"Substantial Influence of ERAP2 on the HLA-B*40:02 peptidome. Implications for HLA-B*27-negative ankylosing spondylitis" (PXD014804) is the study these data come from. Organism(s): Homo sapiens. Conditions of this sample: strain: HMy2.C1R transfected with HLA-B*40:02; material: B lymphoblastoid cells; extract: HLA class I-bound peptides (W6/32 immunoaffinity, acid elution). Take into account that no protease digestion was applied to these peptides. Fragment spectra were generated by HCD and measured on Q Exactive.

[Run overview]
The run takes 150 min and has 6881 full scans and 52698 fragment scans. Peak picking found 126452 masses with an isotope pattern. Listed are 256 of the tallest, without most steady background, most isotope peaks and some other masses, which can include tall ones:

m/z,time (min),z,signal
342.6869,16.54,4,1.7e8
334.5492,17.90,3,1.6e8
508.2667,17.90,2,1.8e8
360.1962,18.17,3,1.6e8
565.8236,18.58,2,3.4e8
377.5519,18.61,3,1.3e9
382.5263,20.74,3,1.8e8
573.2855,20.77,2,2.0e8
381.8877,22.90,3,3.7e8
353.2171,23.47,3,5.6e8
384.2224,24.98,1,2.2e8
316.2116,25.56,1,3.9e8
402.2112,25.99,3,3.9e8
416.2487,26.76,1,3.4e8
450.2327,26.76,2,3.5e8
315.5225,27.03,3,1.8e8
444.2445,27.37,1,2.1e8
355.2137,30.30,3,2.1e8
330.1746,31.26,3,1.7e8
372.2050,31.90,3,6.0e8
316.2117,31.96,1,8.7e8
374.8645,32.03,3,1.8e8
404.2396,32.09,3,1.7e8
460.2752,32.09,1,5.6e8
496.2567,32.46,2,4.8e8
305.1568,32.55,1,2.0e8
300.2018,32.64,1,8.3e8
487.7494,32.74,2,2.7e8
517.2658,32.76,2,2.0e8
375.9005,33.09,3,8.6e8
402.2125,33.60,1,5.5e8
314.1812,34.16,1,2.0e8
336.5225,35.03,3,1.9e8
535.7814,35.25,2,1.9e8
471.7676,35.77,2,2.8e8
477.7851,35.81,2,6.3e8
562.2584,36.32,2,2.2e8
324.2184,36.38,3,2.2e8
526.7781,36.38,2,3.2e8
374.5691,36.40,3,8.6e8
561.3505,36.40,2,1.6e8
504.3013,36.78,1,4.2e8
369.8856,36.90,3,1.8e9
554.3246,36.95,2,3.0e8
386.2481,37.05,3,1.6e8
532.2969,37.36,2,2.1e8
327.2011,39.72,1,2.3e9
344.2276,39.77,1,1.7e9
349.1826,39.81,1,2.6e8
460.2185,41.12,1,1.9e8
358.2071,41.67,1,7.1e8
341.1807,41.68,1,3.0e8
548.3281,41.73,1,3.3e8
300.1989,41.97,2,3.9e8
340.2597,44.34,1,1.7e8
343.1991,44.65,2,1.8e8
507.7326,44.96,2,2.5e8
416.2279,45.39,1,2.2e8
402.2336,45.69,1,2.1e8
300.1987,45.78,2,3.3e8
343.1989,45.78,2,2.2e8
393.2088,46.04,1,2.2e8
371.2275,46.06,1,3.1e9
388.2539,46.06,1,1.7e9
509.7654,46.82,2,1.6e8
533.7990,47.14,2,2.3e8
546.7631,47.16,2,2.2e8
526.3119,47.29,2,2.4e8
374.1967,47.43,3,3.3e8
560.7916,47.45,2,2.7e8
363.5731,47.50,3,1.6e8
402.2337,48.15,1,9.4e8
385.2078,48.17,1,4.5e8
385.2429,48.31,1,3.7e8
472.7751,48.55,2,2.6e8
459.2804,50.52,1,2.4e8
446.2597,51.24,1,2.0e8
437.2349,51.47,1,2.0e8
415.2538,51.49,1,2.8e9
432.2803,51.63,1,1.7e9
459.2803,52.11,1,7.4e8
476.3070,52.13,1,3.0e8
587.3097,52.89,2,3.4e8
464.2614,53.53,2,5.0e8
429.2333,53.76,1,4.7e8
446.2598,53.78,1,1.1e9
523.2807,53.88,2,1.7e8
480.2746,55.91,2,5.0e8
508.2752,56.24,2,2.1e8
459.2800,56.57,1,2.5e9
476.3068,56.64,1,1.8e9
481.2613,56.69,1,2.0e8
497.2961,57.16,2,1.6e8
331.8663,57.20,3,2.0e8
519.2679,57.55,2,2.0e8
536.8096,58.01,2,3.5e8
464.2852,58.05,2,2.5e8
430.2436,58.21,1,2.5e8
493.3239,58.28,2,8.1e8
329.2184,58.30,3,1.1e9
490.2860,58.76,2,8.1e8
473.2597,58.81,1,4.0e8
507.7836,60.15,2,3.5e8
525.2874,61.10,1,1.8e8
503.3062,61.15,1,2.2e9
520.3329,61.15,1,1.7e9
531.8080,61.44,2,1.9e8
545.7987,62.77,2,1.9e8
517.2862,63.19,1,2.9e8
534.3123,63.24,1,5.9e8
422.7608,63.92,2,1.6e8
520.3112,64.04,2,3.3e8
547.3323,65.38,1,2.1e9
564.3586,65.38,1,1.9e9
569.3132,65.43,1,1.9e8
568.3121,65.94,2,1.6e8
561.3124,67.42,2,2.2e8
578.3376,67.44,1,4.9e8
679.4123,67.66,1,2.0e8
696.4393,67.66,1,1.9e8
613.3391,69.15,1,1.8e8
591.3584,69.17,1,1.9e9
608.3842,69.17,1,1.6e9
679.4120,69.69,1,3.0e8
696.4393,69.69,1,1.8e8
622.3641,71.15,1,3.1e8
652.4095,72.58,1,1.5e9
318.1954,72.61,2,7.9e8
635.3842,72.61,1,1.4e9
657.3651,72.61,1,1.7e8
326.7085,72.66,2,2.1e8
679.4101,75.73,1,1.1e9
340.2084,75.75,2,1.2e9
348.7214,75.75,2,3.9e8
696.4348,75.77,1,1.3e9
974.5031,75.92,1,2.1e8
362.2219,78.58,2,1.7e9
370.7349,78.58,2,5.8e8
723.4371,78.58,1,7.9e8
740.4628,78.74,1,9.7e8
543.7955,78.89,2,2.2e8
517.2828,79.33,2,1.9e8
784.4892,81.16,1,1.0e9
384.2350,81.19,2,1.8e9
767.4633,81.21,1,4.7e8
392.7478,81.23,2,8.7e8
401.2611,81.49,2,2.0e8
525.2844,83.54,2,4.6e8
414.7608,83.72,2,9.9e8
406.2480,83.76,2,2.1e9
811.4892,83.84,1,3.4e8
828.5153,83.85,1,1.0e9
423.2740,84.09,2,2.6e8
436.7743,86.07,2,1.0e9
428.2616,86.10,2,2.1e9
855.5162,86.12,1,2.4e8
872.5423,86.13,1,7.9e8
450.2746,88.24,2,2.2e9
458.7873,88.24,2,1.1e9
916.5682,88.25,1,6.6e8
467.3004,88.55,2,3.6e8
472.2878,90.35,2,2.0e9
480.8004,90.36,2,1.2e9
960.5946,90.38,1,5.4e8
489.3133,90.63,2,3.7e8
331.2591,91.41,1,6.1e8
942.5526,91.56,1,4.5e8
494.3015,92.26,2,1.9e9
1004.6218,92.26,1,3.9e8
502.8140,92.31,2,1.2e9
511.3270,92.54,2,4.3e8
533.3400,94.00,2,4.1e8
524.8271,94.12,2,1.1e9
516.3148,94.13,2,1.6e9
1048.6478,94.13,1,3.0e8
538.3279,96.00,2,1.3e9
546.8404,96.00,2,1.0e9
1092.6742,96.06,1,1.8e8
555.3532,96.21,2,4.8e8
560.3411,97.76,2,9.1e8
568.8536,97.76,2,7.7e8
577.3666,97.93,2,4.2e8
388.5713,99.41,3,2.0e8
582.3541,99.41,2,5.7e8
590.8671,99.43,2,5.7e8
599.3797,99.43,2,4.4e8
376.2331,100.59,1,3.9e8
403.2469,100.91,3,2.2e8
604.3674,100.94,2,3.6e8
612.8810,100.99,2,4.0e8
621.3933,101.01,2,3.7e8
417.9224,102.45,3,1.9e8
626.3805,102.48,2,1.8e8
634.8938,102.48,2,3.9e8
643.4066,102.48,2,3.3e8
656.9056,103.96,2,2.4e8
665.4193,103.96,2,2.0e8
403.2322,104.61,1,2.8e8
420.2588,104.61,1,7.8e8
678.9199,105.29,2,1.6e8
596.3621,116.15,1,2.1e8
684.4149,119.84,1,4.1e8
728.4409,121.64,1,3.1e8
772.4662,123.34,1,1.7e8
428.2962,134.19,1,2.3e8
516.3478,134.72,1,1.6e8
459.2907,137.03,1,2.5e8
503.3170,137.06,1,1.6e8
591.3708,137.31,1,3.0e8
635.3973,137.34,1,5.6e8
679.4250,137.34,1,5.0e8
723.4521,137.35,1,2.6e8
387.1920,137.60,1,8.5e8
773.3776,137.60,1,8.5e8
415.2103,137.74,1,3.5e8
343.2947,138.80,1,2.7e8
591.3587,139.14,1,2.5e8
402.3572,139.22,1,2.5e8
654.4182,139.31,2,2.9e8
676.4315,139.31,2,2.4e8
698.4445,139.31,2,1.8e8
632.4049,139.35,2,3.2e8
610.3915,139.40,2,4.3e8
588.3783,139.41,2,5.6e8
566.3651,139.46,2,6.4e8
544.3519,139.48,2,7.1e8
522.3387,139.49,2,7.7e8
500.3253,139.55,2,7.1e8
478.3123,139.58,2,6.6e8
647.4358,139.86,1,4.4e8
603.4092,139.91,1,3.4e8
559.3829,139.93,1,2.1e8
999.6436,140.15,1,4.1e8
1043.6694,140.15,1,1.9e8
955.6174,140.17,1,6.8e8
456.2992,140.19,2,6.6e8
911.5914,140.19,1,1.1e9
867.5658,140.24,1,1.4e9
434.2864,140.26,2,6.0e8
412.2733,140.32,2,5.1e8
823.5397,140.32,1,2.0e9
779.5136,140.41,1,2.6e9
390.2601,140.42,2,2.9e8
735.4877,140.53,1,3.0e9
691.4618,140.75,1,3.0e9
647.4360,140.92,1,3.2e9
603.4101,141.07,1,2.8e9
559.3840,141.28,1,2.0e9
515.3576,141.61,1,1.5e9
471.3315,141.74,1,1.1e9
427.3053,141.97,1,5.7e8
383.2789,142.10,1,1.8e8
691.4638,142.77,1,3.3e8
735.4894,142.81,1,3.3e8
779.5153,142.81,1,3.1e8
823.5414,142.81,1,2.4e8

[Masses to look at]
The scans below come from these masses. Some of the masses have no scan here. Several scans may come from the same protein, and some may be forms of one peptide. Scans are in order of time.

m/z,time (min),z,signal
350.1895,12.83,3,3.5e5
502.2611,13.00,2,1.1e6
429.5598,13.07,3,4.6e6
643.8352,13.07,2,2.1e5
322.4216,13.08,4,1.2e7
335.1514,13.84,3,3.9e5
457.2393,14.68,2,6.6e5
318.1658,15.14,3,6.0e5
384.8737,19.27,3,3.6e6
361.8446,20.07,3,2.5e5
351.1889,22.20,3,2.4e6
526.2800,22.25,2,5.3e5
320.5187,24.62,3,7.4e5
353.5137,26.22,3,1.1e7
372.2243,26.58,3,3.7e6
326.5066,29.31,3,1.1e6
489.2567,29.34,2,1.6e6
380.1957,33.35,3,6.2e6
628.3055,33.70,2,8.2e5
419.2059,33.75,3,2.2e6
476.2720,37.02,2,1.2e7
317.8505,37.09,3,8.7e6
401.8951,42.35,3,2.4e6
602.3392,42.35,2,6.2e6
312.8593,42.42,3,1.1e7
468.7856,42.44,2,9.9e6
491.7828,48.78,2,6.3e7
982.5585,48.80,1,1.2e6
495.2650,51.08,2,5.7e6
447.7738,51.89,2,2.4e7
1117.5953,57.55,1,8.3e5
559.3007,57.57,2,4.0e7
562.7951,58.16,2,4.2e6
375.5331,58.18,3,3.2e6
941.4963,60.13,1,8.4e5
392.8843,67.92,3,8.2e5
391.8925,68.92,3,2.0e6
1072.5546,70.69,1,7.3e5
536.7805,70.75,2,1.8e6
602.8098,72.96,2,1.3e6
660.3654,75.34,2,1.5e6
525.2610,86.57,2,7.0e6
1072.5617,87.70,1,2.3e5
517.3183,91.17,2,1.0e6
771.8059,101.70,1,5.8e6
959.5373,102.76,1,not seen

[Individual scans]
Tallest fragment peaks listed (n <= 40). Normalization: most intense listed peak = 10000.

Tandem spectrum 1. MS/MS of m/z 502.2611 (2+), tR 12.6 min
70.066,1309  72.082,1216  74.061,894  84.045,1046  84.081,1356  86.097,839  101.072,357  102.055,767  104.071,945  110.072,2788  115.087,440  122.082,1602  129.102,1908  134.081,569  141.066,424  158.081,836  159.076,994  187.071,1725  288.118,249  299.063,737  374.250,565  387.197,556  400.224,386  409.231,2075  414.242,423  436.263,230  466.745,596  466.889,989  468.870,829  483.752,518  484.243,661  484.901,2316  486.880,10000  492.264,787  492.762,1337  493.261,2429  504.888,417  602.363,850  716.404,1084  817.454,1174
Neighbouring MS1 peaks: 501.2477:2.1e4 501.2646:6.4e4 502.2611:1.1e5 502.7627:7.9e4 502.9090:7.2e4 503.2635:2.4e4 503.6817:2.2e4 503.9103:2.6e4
Sequence: GETNVERKA [high, 98%]
Interpreted peaks:
* 72.082 = imm V
* 74.061 = imm T
* 84.045 = imm E-H2O
* 84.081 = imm K-NH3
* 102.055 = imm E
* 159.076 = a2
* 187.071 = b2
* 288.118 = b3
* 374.250 = y3
* 400.224 = y7-H2O 2+
* 409.231 = y7 2+
* 493.261 = prec-H2O 2+
* 602.363 = y5
* 716.404 = y6
* 817.454 = y7

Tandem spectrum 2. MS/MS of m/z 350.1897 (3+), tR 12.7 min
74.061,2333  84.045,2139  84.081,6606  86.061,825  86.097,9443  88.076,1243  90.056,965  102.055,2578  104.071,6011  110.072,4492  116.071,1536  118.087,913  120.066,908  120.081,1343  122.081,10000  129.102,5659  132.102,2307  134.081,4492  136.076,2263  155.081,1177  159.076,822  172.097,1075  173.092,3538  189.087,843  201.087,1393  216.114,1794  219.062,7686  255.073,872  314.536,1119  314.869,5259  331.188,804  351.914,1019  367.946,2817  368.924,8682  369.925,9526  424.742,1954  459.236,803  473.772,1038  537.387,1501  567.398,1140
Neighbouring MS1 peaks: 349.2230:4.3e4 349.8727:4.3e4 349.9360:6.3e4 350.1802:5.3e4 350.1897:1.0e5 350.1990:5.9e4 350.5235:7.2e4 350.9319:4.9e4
Sequence: AEATKAHHAL [low, 60%]; alternatively anything else [low, 40%]
Interpreted peaks:
* 74.061 = imm T
* 84.045 = imm E-H2O
* 84.081 = imm K-NH3
* 86.097 = imm L/I
* 102.055 = imm E
* 110.072 = imm H
* 132.102 = y1
* 173.092 = a2
* 201.087 = b2
* 424.742 = y8 2+
* 459.236 = b9 2+

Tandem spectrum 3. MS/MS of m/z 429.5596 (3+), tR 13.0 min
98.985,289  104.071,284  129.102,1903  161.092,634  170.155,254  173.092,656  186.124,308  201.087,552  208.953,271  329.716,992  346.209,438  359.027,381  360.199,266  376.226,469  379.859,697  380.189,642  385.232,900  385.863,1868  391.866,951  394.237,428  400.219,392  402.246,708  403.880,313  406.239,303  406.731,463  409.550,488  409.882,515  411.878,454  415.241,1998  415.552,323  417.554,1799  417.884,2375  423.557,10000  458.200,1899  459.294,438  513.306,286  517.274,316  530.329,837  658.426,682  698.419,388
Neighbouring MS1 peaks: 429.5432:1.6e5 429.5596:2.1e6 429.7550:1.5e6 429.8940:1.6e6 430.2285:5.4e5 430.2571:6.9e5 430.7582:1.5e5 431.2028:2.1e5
Sequence: REGDRRDNRL [fairly high, 90%]
Interpreted peaks:
* 402.246 = y3
* 406.239 = y6-H2O 2+
* 406.731 = y6-NH3 2+
* 415.241 = y6 2+
* 423.557 = prec-H2O 3+
* 458.200 = b4
* 517.274 = y4
Apparently also in the isolation window: AEKALGKAA (2+, m/z 429.76): y2 161.092, b2 201.087, y4 346.209, b4 400.219, y5 459.294, b5 513.306, y6 530.329, y7 658.426, b7 698.419

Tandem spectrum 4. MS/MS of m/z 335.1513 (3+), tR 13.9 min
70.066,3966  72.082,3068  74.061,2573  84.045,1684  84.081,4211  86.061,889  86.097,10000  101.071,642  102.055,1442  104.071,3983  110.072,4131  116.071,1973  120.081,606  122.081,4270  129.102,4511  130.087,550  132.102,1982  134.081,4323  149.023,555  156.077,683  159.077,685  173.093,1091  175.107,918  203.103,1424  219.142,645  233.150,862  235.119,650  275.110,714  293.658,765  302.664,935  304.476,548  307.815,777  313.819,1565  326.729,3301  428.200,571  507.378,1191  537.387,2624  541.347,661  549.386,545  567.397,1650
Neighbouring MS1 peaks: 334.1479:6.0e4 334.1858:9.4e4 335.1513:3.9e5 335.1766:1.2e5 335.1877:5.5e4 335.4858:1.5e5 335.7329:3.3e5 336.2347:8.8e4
Sequence: M[Oxidation]DHPHHTL [medium, 80%]; alternatively anything else [very low, 20%]
Interpreted peaks:
* 70.066 = imm P
* 74.061 = imm T
* 86.097 = imm L/I
* 110.072 = imm H
* 132.102 = y1
* 233.150 = y2
* 293.658 = y5-H2O 2+
* 302.664 = y5 2+
* 313.819 = prec-CH4SO 3+

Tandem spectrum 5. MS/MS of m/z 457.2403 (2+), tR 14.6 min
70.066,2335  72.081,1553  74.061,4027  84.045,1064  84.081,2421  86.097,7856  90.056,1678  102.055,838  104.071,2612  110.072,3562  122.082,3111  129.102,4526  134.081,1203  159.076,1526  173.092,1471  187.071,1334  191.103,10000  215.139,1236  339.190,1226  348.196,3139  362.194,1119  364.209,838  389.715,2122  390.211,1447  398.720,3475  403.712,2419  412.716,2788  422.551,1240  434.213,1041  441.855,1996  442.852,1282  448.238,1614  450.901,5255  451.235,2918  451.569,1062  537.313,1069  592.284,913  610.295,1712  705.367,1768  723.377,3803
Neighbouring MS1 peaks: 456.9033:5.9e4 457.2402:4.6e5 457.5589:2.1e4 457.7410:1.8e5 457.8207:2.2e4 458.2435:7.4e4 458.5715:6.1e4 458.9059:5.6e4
Sequence: GEKHGTITA [high, 99%]
Interpreted peaks:
* 74.061 = imm T
* 84.045 = imm E-H2O
* 84.081 = imm K-NH3
* 86.097 = imm L/I
* 90.056 = y1
* 102.055 = imm E
* 110.072 = imm H
* 159.076 = a2
* 173.092 = y2-H2O
* 187.071 = b2
* 191.103 = y2
* 215.139 = internal-TI
* 362.194 = b7 2+
* 364.209 = y7 2+
* 403.712 = b8-H2O 2+
* 412.716 = b8 2+
* 434.213 = b4-H2O
* 448.238 = prec-H2O 2+
* 592.284 = b6-H2O
* 610.295 = b6
* 705.367 = b7-H2O
* 723.377 = b7

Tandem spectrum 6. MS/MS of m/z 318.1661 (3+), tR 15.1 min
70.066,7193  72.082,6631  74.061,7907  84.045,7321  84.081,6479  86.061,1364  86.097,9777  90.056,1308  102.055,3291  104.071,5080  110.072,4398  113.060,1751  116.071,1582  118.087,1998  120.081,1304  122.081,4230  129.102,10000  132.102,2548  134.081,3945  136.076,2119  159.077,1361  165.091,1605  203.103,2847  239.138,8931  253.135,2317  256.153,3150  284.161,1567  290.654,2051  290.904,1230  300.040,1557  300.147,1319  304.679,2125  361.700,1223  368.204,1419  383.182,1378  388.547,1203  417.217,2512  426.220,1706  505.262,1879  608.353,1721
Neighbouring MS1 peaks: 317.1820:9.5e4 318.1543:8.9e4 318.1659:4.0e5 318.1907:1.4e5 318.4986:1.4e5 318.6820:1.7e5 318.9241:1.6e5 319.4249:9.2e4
Sequence: TENPHGVKA [high, 99%]
Interpreted peaks:
* 70.066 = imm P
* 72.082 = imm V
* 74.061 = a1
* 84.045 = imm E-H2O
* 84.081 = imm K-NH3
* 90.056 = y1
* 102.055 = imm E
* 110.072 = imm H
* 203.103 = a2
* 256.153 = y5 2+
* 304.679 = y6 2+
* 361.700 = y7 2+
* 417.217 = y8-H2O 2+
* 426.220 = y8 2+
* 608.353 = y6

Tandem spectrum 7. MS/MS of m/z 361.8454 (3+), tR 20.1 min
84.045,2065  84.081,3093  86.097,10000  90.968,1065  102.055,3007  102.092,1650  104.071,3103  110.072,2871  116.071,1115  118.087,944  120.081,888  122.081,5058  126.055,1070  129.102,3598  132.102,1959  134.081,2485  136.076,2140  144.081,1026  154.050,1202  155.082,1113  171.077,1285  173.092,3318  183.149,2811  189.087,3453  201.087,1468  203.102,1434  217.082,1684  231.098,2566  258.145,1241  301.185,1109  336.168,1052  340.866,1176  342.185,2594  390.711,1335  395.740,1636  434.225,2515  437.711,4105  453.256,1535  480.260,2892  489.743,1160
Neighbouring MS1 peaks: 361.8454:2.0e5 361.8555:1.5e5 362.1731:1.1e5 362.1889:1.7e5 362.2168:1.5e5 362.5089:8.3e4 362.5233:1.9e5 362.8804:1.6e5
Sequence: SESPHKYHV [high, 98%]
Interpreted peaks:
* 84.045 = imm E-H2O
* 84.081 = imm K-NH3
* 102.055 = imm E
* 110.072 = imm H
* 118.087 = y1
* 136.076 = imm Y
* 189.087 = a2
* 217.082 = b2
* 342.185 = y5 2+
* 390.711 = y6 2+
* 434.225 = y7 2+
* 489.743 = y8-H2O 2+

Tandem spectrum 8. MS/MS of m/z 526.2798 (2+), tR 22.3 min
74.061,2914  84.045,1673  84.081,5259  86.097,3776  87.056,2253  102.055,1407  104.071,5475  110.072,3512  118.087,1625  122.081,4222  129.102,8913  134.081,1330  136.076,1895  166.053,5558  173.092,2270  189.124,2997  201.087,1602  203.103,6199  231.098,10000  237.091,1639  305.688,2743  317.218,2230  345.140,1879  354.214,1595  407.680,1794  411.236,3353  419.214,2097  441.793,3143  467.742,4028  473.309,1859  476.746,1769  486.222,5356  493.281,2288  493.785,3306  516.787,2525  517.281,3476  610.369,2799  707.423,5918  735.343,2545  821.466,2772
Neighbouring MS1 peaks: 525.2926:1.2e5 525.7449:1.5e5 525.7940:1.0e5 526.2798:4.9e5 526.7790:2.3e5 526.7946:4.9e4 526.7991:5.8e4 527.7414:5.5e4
Relative to scan 6, this peptide measures about 99.07 Da heavier. Shifted by that mass, divided by the ion's charge: scan 6's y1 to 189.124 (y2 here), y5 2+ to 305.688 (y6 2+ here), y6 to 707.423 (y7 here), y6 2+ to 354.214 (y7 2+ here), y7 2+ to 411.236 (y8 2+ here).
Sequence: TENPHGVKAV [high, 99%]
Interpreted peaks:
* 74.061 = a1
* 84.045 = imm E-H2O
* 84.081 = imm K-NH3
* 87.056 = imm N
* 102.055 = imm E
* 110.072 = imm H
* 118.087 = y1
* 189.124 = y2
* 203.103 = a2
* 231.098 = b2
* 305.688 = y6 2+
* 317.218 = y3
* 345.140 = b3
* 354.214 = y7 2+
* 411.236 = y8 2+
* 467.742 = b9 2+
* 473.309 = y5
* 517.281 = prec-H2O 2+
* 610.369 = y6
* 707.423 = y7
* 735.343 = b7
* 821.466 = y8

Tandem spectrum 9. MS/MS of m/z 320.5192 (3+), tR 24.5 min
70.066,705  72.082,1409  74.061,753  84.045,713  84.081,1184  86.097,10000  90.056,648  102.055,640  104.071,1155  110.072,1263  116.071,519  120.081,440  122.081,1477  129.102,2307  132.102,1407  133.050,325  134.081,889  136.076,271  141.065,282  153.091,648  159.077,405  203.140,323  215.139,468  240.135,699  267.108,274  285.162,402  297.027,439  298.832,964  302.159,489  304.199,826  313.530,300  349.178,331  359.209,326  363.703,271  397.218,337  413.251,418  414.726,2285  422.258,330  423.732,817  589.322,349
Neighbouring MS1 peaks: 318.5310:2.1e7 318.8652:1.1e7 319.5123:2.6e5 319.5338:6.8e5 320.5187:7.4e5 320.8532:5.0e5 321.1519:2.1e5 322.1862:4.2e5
Sequence: LEKEEKAL [high, 99%]
Interpreted peaks:
* 84.045 = imm E-H2O
* 84.081 = imm K-NH3
* 86.097 = imm L/I
* 102.055 = imm E
* 132.102 = y1
* 203.140 = y2
* 215.139 = a2
* 359.209 = y6 2+
* 414.726 = b7 2+
* 423.732 = y7 2+
* 589.322 = y5

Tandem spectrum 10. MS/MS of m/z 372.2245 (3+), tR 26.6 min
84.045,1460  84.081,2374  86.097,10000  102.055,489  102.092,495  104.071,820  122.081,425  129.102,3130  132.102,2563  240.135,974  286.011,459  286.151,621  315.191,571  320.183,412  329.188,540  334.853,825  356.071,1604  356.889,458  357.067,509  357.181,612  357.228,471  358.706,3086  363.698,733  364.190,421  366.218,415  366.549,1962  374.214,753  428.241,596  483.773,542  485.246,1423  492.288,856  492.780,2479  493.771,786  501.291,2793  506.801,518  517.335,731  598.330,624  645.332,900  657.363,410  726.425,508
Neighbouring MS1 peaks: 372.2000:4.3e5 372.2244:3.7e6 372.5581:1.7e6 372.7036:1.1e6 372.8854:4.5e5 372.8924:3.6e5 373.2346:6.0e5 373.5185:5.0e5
Sequence: REAQIKEKL [high, 99%]
Interpreted peaks:
* 84.045 = imm E-H2O
* 84.081 = imm K-NH3
* 86.097 = imm L/I
* 102.055 = imm E
* 132.102 = y1
* 286.151 = b2
* 366.218 = prec-H2O 3+
* 366.549 = prec-NH3 3+
* 428.241 = b7 2+
* 483.773 = b8-NH3 2+
* 485.246 = b4
* 492.288 = b8 2+
* 517.335 = y4
* 598.330 = b5
* 726.425 = b6

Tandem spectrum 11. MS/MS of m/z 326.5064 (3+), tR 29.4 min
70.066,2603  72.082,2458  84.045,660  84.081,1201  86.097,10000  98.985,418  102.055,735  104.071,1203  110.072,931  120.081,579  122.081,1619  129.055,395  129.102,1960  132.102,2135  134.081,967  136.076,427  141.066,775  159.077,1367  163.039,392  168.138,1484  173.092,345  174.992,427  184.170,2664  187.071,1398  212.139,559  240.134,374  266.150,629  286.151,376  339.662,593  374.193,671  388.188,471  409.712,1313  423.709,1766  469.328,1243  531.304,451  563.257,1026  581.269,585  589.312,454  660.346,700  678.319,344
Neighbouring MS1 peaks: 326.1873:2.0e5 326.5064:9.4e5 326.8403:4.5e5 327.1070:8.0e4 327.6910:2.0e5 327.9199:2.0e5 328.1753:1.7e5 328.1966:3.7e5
Sequence: GEEKHPPAL [high, 99%]
Interpreted peaks:
* 70.066 = imm P
* 84.045 = imm E-H2O
* 84.081 = imm K-NH3
* 86.097 = imm L/I
* 102.055 = imm E
* 110.072 = imm H
* 132.102 = y1
* 159.077 = a2
* 187.071 = b2
* 266.150 = internal-PPA
* 339.662 = b6 2+
* 388.188 = b7 2+
* 423.709 = b8 2+
* 563.257 = b5-H2O
* 581.269 = b5
* 678.319 = b6

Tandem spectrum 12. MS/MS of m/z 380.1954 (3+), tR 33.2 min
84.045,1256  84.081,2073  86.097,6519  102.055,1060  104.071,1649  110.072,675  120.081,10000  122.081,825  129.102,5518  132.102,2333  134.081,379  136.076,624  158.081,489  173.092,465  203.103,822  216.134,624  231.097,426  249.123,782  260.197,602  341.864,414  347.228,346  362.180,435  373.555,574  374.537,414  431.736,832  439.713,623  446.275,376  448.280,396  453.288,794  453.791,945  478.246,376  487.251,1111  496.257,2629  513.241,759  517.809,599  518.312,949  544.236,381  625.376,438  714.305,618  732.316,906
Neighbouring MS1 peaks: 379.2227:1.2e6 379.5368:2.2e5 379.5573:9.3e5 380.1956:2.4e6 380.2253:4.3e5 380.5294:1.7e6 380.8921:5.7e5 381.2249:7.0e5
Sequence: FEREETSKL [high, 99%]
Interpreted peaks:
* 84.045 = imm E-H2O
* 84.081 = imm K-NH3
* 86.097 = imm L/I
* 102.055 = imm E
* 120.081 = imm F
* 132.102 = y1
* 203.103 = internal-ET-CO
* 216.134 = internal-SK
* 231.097 = internal-ET
* 249.123 = a2
* 260.197 = y2
* 347.228 = y3
* 431.736 = y7 2+
* 448.280 = y4
* 487.251 = y8-H2O 2+
* 496.257 = y8 2+
* 544.236 = internal-EREE

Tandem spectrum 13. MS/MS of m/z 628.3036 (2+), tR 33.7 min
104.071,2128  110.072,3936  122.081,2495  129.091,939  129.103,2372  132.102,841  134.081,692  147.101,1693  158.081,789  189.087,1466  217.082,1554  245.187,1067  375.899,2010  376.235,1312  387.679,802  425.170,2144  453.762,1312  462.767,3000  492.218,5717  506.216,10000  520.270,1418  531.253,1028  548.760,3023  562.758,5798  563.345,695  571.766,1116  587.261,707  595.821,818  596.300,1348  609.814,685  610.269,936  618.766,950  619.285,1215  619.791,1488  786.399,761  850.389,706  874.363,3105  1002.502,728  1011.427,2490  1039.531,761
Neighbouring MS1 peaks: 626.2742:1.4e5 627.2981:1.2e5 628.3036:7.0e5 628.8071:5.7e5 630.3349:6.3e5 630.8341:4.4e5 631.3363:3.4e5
Sequence: SENGDRSQHLL [fairly high, 85%]; alternatively anything else [very low, 15%]
Interpreted peaks:
* 110.072 = imm H
* 132.102 = y1
* 189.087 = a2
* 217.082 = b2
* 245.187 = y2
* 506.216 = b9 2+
* 520.270 = y9 2+
* 562.758 = b10 2+
* 619.791 = prec-NH3 2+
* 874.363 = b8
* 1011.427 = b9
* 1039.531 = y9

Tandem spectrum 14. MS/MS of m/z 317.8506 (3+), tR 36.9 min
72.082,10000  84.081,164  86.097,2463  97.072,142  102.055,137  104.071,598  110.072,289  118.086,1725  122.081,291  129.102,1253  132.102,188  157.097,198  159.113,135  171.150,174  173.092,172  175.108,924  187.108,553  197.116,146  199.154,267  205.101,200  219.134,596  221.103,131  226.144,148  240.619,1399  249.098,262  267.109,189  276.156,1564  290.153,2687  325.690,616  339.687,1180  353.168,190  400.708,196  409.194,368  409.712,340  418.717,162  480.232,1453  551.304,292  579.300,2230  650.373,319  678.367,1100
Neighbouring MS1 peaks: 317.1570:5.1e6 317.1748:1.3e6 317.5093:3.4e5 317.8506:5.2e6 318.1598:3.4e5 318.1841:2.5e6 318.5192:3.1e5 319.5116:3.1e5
Sequence: RDHAVVVGV [high, 99%]
Interpreted peaks:
* 72.082 = imm V
* 110.072 = imm H
* 118.086 = y1
* 157.097 = y2-H2O
* 175.108 = y2
* 205.101 = b3 2+
* 240.619 = b4 2+
* 290.153 = b5 2+
* 339.687 = b6 2+
* 409.194 = b3
* 480.232 = b4
* 551.304 = a5
* 579.300 = b5
* 650.373 = a6
* 678.367 = b6

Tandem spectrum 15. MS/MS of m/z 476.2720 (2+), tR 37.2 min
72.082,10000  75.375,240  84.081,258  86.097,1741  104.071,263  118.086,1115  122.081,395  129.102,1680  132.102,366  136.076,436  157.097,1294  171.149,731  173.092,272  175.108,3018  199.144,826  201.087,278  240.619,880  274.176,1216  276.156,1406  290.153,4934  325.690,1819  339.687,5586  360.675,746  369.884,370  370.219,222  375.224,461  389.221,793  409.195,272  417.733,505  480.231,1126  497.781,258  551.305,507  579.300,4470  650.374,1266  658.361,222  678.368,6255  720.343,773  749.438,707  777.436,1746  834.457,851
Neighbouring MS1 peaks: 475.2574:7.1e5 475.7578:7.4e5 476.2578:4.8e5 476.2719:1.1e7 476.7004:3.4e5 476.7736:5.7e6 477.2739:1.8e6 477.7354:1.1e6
The same neutral mass as scan 14, at another charge and at about the same time. Recurring here: that scan's b4, b4 2+, b5, b5 2+, b6, b6 2+, y1 and y2.
Sequence: RDHAVVVGV [high, 99%]
Interpreted peaks:
* 72.082 = imm V
* 118.086 = y1
* 157.097 = y2-H2O
* 171.149 = internal-VV-CO
* 175.108 = y2
* 199.144 = internal-VV
* 240.619 = b4 2+
* 274.176 = y3
* 290.153 = b5 2+
* 339.687 = b6 2+
* 389.221 = b7 2+
* 409.195 = b3
* 417.733 = b8 2+
* 480.231 = b4
* 551.305 = a5
* 579.300 = b5
* 650.374 = a6
* 678.368 = b6
* 749.438 = a7
* 777.436 = b7
* 834.457 = b8

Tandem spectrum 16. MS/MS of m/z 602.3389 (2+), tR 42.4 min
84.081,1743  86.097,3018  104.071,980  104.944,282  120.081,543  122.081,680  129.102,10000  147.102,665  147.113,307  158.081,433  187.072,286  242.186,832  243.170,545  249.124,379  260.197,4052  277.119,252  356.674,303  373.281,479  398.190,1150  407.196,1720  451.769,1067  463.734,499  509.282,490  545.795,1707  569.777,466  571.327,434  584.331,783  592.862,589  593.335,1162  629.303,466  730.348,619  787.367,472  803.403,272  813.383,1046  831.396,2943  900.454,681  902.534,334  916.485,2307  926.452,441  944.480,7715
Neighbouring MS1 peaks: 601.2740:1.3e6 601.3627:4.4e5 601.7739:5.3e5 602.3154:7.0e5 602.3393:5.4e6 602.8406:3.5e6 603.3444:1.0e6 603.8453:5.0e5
Sequence: RENTQTTIKL [fairly high, 90%]
Interpreted peaks:
* 84.081 = imm K-NH3
* 86.097 = imm L/I
* 242.186 = y2-H2O
* 243.170 = y2-NH3
* 260.197 = y2
* 356.674 = b6-H2O 2+
* 373.281 = y3
* 407.196 = b7-H2O 2+
* 463.734 = b8-H2O 2+
* 593.335 = prec-H2O 2+
* 629.303 = b5
* 730.348 = b6
* 803.403 = a7
* 813.383 = b7-H2O
* 831.396 = b7
* 916.485 = a8
* 944.480 = b8

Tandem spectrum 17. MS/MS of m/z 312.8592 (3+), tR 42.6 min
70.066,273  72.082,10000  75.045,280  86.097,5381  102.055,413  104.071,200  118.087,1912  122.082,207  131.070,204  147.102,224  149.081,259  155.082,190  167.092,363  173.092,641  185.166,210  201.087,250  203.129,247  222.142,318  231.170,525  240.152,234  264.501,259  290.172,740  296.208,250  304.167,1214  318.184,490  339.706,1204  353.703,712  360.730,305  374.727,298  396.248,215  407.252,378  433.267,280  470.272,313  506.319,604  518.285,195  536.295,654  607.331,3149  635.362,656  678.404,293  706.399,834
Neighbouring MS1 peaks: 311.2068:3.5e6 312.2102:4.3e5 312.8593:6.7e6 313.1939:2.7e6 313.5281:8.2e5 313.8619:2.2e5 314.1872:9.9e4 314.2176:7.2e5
Sequence: AEIRHVLV [high, 99%]
Interpreted peaks:
* 72.082 = imm V
* 86.097 = imm L/I
* 102.055 = imm E
* 118.087 = y1
* 173.092 = a2
* 201.087 = b2
* 231.170 = y2
* 304.167 = b5 2+
* 353.703 = b6 2+
* 407.252 = internal-IRH
* 433.267 = y7 2+
* 470.272 = b4
* 506.319 = internal-IRHV
* 536.295 = internal-EIRH
* 607.331 = b5
* 678.404 = a6
* 706.399 = b6

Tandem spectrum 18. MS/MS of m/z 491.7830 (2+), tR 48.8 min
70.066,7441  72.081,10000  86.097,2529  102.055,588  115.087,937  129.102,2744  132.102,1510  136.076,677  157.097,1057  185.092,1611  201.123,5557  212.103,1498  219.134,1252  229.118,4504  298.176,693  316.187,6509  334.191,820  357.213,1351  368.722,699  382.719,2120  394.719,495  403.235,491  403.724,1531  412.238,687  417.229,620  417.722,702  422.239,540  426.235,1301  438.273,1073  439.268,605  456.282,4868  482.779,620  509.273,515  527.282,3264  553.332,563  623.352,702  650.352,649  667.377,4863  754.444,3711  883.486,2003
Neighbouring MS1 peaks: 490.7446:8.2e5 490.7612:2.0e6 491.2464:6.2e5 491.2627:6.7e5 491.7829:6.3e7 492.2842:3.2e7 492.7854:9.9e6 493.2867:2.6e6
Sequence: VEKVPNPSL [high, 99%]
Interpreted peaks:
* 70.066 = imm P
* 72.081 = imm V
* 86.097 = imm L/I
* 102.055 = imm E
* 132.102 = y1
* 157.097 = internal-PS-CO
* 185.092 = internal-PS
* 201.123 = a2
* 212.103 = internal-PN
* 219.134 = y2
* 229.118 = b2
* 298.176 = y3-H2O
* 316.187 = y3
* 334.191 = b6 2+
* 357.213 = b3
* 368.722 = y7-H2O 2+
* 382.719 = b7 2+
* 417.229 = b8-H2O 2+
* 417.722 = b8-NH3 2+
* 426.235 = b8 2+
* 438.273 = b4-H2O
* 439.268 = internal-KVPN
* 456.282 = b4
* 482.779 = prec-H2O 2+
* 509.273 = y5-H2O
* 527.282 = y5
* 553.332 = b5
* 650.352 = b6-NH3
* 667.377 = b6
* 754.444 = y7
* 883.486 = y8

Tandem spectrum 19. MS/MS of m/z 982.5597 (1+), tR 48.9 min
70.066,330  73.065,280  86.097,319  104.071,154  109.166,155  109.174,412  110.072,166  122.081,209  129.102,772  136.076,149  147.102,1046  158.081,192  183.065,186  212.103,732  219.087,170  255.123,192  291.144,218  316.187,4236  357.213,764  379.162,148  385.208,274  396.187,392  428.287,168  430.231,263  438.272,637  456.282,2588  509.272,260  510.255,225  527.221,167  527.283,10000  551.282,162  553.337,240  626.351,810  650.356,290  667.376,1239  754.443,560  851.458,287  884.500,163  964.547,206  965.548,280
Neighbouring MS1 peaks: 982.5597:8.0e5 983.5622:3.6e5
The same neutral mass as scan 18, at another charge and at about the same time. Recurring here: that scan's b3, b4, b5, b6, y3, y5 and y7.
Sequence: VEKVPNPSL [high, 99%]
Interpreted peaks:
* 70.066 = imm P
* 86.097 = imm L/I
* 212.103 = internal-PN
* 316.187 = y3
* 357.213 = b3
* 396.187 = internal-PNPS
* 428.287 = a4
* 430.231 = y4
* 438.272 = b4-H2O
* 456.282 = b4
* 509.272 = y5-H2O
* 510.255 = y5-NH3
* 527.283 = y5
* 553.337 = b5
* 626.351 = y6
* 650.356 = b6-NH3
* 667.376 = b6
* 754.443 = y7
* 851.458 = b8
* 964.547 = prec-H2O

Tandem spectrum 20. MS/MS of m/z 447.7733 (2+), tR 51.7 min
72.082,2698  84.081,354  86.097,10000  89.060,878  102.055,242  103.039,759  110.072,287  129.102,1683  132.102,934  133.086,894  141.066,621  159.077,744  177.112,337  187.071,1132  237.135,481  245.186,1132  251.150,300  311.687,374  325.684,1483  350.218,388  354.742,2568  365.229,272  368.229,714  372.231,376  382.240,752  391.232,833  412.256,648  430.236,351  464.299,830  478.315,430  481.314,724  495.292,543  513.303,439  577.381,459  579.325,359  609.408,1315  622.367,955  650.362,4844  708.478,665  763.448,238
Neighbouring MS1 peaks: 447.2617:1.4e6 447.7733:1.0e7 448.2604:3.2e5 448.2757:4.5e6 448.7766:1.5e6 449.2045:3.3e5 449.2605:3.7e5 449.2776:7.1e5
Sequence: ADVKVHIL [high, 99%]
Interpreted peaks:
* 72.082 = imm V
* 84.081 = imm K-NH3
* 86.097 = imm L/I
* 110.072 = imm H
* 132.102 = y1
* 159.077 = a2
* 187.071 = b2
* 237.135 = internal-VH
* 245.186 = y2
* 251.150 = internal-HI
* 325.684 = b6 2+
* 350.218 = internal-VHI
* 354.742 = y6 2+
* 365.229 = internal-KVH
* 412.256 = y7 2+
* 464.299 = internal-VKVH
* 478.315 = internal-KVHI
* 481.314 = y4
* 495.292 = b5-H2O
* 513.303 = b5
* 609.408 = y5
* 622.367 = a6
* 650.362 = b6
* 708.478 = y6
* 763.448 = b7

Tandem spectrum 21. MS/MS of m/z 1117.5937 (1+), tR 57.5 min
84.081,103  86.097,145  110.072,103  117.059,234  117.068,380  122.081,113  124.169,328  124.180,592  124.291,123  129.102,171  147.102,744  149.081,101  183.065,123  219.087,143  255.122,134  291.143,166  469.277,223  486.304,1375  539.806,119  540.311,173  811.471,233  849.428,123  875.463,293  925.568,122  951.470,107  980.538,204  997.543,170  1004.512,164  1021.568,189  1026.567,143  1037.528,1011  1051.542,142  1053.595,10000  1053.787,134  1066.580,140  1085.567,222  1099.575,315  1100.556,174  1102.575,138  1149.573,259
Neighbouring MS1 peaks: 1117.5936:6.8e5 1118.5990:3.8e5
Sequence: LEM[Oxidation]IEPRTL [fairly high, 90%]
Interpreted peaks:
* 86.097 = imm L/I
* 469.277 = y4-NH3
* 486.304 = y4
* 811.471 = y7-CH4SO
* 875.463 = y7
* 1004.512 = y8
* 1053.595 = prec-CH4SO
* 1099.575 = prec-H2O
* 1100.556 = prec-NH3

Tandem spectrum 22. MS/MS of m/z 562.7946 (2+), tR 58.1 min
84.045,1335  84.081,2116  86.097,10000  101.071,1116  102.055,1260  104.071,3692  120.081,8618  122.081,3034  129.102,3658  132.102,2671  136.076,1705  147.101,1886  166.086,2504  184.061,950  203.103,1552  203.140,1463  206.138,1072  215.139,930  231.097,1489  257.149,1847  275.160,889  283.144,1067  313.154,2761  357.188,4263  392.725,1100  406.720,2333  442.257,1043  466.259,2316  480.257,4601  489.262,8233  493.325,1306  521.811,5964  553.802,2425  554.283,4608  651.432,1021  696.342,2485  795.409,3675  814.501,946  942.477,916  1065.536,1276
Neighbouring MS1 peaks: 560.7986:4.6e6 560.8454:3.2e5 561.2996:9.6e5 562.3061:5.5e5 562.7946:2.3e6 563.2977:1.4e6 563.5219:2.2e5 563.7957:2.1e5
Sequence: RERAAEVFF [high, 99%]
Interpreted peaks:
* 84.045 = imm E-H2O
* 102.055 = imm E
* 120.081 = imm F
* 166.086 = y1
* 257.149 = b4 2+
* 313.154 = y2
* 357.188 = b6 2+
* 406.720 = b7 2+
* 442.257 = b3
* 480.257 = b8 2+
* 554.283 = prec-NH3 2+
* 696.342 = b6-NH3
* 795.409 = b7-NH3
* 942.477 = b8-NH3

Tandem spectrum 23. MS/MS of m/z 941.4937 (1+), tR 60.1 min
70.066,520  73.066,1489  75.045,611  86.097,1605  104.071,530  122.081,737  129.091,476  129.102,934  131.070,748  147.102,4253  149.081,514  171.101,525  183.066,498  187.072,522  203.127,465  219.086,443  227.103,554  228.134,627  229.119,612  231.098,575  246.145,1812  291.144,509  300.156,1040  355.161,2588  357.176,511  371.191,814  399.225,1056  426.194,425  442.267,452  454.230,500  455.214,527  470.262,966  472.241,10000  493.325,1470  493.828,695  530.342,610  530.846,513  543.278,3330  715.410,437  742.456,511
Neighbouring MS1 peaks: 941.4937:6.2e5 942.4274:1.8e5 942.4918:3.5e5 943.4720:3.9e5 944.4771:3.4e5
Sequence: ADLVAPEQV [high, 99%]
Interpreted peaks:
* 70.066 = imm P
* 86.097 = imm L/I
* 187.072 = b2
* 227.103 = internal-PE
* 228.134 = y2-H2O
* 229.119 = internal-DL
* 246.145 = y2
* 300.156 = b3
* 355.161 = internal-PEQ
* 357.176 = y3-H2O
* 399.225 = b4
* 442.267 = a5
* 454.230 = y4-H2O
* 455.214 = y4-NH3
* 470.262 = b5
* 472.241 = y4
* 543.278 = y5

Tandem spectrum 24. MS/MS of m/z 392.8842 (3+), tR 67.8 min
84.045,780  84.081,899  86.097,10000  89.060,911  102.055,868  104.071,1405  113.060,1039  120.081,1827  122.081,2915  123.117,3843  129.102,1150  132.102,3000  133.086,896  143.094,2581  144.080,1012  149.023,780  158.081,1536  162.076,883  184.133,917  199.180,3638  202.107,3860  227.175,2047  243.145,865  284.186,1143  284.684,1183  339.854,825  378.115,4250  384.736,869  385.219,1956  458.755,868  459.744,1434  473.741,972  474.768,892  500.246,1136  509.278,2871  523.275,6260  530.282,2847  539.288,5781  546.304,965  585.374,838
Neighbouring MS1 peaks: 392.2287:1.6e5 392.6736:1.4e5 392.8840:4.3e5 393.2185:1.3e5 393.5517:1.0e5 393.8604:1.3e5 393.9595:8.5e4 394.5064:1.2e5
Sequence: VERDIRFEL [high, 99%]
Interpreted peaks:
* 84.045 = imm E-H2O
* 86.097 = imm L/I
* 102.055 = imm E
* 120.081 = imm F
* 132.102 = y1
* 385.219 = b3
* 458.755 = b7 2+
* 474.768 = y7 2+
* 500.246 = b4
* 523.275 = b8 2+
* 530.282 = y8-H2O 2+
* 539.288 = y8 2+
* 546.304 = y4-H2O

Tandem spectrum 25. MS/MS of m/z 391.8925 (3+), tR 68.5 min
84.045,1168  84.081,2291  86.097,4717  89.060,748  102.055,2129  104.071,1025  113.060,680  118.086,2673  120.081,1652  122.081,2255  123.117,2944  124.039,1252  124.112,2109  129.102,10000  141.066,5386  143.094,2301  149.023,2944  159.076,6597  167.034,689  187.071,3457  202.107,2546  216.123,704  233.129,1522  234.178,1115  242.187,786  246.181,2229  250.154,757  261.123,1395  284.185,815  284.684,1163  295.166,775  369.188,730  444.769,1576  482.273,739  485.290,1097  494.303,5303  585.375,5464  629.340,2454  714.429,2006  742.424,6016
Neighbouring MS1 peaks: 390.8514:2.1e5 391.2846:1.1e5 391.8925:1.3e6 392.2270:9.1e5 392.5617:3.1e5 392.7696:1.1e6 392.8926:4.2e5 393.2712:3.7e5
Sequence: GEPRDIFLKV [fairly high, 90%]
Interpreted peaks:
* 84.045 = imm E-H2O
* 84.081 = imm K-NH3
* 86.097 = imm L/I
* 102.055 = imm E
* 118.086 = y1
* 120.081 = imm F
* 159.076 = a2
* 187.071 = b2
* 246.181 = y2
* 369.188 = internal-PRD
* 482.273 = internal-PRDI
* 485.290 = y8-H2O 2+
* 494.303 = y8 2+
* 629.340 = internal-PRDIF
* 742.424 = internal-PRDIFL

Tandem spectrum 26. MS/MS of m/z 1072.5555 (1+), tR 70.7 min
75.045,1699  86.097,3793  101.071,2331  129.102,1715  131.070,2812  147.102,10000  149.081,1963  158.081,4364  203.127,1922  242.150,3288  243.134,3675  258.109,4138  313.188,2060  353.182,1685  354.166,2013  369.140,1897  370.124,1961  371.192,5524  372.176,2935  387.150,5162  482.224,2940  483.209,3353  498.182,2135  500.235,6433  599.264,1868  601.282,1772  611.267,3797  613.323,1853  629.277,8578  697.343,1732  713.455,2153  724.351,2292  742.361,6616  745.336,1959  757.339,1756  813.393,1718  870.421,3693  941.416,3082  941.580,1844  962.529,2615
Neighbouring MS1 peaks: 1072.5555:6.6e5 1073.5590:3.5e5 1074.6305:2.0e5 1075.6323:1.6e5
Sequence: LEQEELQAL [high, 99%]
Interpreted peaks:
* 86.097 = imm L/I
* 101.071 = imm Q
* 242.150 = internal-LQ
* 243.134 = b2
* 258.109 = internal-EQ
* 313.188 = y3-H2O
* 354.166 = internal-EEL-H2O
* 369.140 = internal-EQE-H2O
* 371.192 = b3
* 372.176 = internal-EEL
* 387.150 = internal-EQE
* 482.224 = b4-H2O
* 483.209 = b4-NH3
* 500.235 = b4
* 601.282 = a5
* 611.267 = b5-H2O
* 629.277 = b5
* 724.351 = b6-H2O
* 742.361 = b6
* 813.393 = y7-NH3
* 870.421 = b7

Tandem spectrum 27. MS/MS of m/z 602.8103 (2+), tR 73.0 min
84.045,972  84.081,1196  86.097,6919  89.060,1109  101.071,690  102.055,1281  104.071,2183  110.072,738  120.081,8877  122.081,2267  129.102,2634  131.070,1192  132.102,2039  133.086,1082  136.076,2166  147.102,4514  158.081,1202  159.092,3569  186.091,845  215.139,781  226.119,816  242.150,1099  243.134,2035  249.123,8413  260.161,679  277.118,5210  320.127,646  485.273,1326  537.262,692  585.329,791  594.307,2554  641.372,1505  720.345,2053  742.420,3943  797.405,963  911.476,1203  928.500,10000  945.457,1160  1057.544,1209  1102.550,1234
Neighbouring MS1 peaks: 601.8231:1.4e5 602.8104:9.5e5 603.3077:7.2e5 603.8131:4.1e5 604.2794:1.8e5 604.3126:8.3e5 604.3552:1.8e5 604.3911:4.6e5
Sequence: FEWTRPQQL [high, 99%]
Interpreted peaks:
* 84.045 = imm E-H2O
* 86.097 = imm L/I
* 101.071 = imm Q
* 102.055 = imm E
* 120.081 = imm F
* 132.102 = y1
* 159.092 = imm W
* 226.119 = internal-PQ
* 242.150 = y2-H2O
* 243.134 = y2-NH3
* 249.123 = a2
* 260.161 = y2
* 277.118 = b2
* 485.273 = y4
* 537.262 = b8 2+
* 641.372 = y5
* 720.345 = b5
* 742.420 = y6
* 911.476 = y7-NH3
* 928.500 = y7
* 945.457 = b7
* 1057.544 = y8

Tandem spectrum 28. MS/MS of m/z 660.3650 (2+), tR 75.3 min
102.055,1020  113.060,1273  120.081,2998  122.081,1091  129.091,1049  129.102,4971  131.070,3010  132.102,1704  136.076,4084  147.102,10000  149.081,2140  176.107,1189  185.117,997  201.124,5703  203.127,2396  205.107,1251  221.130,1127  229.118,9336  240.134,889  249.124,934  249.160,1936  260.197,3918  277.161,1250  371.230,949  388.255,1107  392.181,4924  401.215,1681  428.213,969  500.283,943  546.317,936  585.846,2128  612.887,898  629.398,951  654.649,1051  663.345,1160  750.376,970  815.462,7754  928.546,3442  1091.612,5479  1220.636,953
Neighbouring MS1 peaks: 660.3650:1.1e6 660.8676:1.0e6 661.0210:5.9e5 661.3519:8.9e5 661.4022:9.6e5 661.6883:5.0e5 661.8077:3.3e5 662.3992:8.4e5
Sequence: VEYLGEQIQKL [high, 99%]
Interpreted peaks:
* 102.055 = imm E
* 132.102 = y1
* 136.076 = imm Y
* 201.124 = a2
* 229.118 = b2
* 260.197 = y2
* 371.230 = y3-NH3
* 388.255 = y3
* 392.181 = b3
* 428.213 = internal-LGEQ
* 629.398 = y5
* 815.462 = y7
* 928.546 = y8
* 1091.612 = y9

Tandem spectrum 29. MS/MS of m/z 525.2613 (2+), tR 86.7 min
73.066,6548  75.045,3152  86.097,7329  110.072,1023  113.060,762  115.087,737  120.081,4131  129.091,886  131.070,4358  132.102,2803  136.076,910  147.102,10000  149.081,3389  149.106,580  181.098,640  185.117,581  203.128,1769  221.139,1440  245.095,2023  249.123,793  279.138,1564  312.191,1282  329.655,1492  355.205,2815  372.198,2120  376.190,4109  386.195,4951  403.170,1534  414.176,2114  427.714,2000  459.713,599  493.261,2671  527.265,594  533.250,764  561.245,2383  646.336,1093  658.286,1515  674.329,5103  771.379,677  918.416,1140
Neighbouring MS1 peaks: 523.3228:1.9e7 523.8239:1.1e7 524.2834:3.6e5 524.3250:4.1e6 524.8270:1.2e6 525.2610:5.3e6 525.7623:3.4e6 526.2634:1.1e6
Sequence: FEHFLPM[Oxidation]L [high, 99%]
Interpreted peaks:
* 86.097 = imm L/I
* 110.072 = imm H
* 120.081 = imm F
* 132.102 = y1
* 245.095 = internal-PM[Oxidation]
* 249.123 = a2
* 279.138 = y2
* 312.191 = y3-CH4SO
* 376.190 = y3
* 386.195 = b6 2+
* 414.176 = b3
* 459.713 = b7 2+
* 493.261 = prec-CH4SO 2+
* 527.265 = internal-EHFL
* 533.250 = a4
* 561.245 = b4
* 646.336 = a5
* 674.329 = b5
* 771.379 = b6
* 918.416 = b7

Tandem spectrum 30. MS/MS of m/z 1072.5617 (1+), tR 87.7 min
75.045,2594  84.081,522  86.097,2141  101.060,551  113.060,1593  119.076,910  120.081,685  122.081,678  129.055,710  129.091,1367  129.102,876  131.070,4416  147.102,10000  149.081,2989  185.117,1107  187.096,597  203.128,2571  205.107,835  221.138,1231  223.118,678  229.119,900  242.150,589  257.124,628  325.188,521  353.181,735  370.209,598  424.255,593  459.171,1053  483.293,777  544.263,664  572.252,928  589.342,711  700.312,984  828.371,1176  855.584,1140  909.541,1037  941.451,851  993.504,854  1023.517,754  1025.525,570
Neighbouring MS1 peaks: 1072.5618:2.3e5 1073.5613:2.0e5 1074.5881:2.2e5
Sequence: VEDDIQQLL [fairly high, 90%]
Interpreted peaks:
* 86.097 = imm L/I
* 229.119 = b2
* 459.171 = b4
* 483.293 = y4-H2O
* 544.263 = a5
* 572.252 = b5
* 700.312 = b6
* 828.371 = b7
* 941.451 = b8

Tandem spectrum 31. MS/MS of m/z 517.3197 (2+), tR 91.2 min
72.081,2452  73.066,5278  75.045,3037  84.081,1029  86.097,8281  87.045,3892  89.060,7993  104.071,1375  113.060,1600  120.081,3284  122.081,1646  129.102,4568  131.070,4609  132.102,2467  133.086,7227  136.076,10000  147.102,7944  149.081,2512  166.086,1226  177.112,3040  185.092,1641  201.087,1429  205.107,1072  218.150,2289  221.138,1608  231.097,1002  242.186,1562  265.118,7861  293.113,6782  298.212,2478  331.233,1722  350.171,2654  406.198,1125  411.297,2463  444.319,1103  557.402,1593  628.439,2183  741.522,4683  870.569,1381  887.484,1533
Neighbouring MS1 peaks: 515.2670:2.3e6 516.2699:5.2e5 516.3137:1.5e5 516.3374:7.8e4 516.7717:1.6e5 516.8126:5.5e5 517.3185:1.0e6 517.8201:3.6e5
Sequence: YELALILKA [high, 99%]
Interpreted peaks:
* 84.081 = imm K-NH3
* 86.097 = imm L/I
* 136.076 = imm Y
* 218.150 = y2
* 265.118 = a2
* 293.113 = b2
* 298.212 = internal-LAL
* 331.233 = y3
* 406.198 = b3
* 411.297 = internal-LALI
* 444.319 = y4
* 557.402 = y5
* 628.439 = y6
* 741.522 = y7
* 870.569 = y8

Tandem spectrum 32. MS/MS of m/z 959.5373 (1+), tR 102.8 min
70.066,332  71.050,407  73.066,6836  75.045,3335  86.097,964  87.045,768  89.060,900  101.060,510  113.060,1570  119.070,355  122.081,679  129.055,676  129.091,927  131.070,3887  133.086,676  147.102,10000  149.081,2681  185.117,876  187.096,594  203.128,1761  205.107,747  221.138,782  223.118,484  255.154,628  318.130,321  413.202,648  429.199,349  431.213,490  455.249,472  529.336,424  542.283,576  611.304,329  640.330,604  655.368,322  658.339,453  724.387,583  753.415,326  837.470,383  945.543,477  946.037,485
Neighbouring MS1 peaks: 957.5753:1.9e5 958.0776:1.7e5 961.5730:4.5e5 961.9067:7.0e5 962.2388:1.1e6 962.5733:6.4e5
Sequence: SETILGGLGL [fairly high, 90%]
Interpreted peaks:
* 86.097 = imm L/I
* 318.130 = b3
* 431.213 = b4
* 529.336 = y6
* 640.330 = b7-H2O
* 658.339 = b7
* 753.415 = b8-H2O

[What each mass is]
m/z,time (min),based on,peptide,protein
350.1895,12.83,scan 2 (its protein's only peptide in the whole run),AEATKAHHAL (uncertain),"ARHGEF5, if the peptide is right (rests on one peptide)"
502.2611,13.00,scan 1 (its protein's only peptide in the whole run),GETNVERKA,ZCCHC10 (rests on one peptide)
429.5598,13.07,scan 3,REGDRRDNRL,G3BP1
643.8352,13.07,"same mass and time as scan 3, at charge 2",REGDRRDNRL,G3BP1
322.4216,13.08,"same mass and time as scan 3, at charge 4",REGDRRDNRL,G3BP1
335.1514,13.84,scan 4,M[Oxidation]DHPHHTL (uncertain),"ATM, if the peptide is right"
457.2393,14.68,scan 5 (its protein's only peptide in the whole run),GEKHGTITA,TRNT1 (rests on one peptide)
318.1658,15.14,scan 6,TENPHGVKA,P3H1
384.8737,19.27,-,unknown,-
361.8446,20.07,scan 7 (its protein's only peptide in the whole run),SESPHKYHV,SPIDR (rests on one peptide)
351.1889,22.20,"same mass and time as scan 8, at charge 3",TENPHGVKAV,P3H1
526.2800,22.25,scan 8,TENPHGVKAV,P3H1
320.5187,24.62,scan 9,LEKEEKAL,CCPG1
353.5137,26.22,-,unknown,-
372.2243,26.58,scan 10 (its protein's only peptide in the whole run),REAQIKEKL,ASPSCR1 (rests on one peptide)
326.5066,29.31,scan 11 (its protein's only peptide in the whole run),GEEKHPPAL,CIC (rests on one peptide)
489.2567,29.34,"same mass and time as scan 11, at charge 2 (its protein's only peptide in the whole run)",GEEKHPPAL,CIC (rests on one peptide)
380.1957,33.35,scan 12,FEREETSKL,HIVEP2
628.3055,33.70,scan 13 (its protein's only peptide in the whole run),SENGDRSQHLL,ZFP36L2 (rests on one peptide)
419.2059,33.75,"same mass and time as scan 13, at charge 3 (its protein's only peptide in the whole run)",SENGDRSQHLL,ZFP36L2 (rests on one peptide)
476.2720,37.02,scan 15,RDHAVVVGV,FBLL1 (or a close relative)
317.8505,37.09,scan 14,RDHAVVVGV,FBLL1 (or a close relative)
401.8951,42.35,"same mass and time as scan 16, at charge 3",RENTQTTIKL,HNRNPK
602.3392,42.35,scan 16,RENTQTTIKL,HNRNPK
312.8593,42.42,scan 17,AEIRHVLV,MYL6
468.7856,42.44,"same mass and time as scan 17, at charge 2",AEIRHVLV,MYL6
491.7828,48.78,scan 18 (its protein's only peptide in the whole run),VEKVPNPSL,MCRIP1 (rests on one peptide)
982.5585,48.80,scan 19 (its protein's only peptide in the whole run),VEKVPNPSL,MCRIP1 (rests on one peptide)
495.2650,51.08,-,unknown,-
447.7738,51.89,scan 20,ADVKVHIL,PNO1
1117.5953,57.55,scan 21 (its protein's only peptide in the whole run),LEM[Oxidation]IEPRTL,RPS16 (rests on one peptide)
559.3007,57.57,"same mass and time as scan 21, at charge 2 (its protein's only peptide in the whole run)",LEM[Oxidation]IEPRTL,RPS16 (rests on one peptide)
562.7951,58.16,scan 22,RERAAEVFF,ACTR1A
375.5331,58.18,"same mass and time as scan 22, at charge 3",RERAAEVFF,ACTR1A
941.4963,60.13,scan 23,ADLVAPEQV,GAK
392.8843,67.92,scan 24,VERDIRFEL,PSMC2
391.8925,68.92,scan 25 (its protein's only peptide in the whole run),GEPRDIFLKV,NPHP4 (rests on one peptide)
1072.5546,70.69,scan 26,LEQEELQAL,CCPG1
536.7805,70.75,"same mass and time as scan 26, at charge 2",LEQEELQAL,CCPG1
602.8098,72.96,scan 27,FEWTRPQQL,DMXL2
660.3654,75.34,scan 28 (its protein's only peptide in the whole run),VEYLGEQIQKL,COG2 (rests on one peptide)
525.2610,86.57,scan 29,FEHFLPM[Oxidation]L,MYL6
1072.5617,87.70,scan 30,VEDDIQQLL,PSMC2
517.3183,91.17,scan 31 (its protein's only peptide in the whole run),YELALILKA,MRPS6 (rests on one peptide)
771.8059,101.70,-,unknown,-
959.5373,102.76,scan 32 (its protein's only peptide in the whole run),SETILGGLGL,AKR7A2 (or a close relative) (rests on one peptide)

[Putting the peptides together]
- Scans 6 and 8: 2 peptides of Prolyl 3-hydroxylase 1 (P3H1, Q32P28). These scans cover residues 655-664 of its 736 residues.
- Scans 9 and 26: 2 peptides of Cell cycle progression protein 1 (CCPG1, Q9ULG6). These scans cover residues 45-53 and 314-321 of its 757 residues.
- Scans 17 and 29: 2 peptides of Myosin light polypeptide 6 (MYL6, P60660). These scans cover residues 67-74 and 107-114 of its 151 residues.
- Scans 24 and 30: 2 peptides of 26S proteasome regulatory subunit 7 (PSMC2, P35998). These scans cover residues 48-56 and 364-372 of its 433 residues.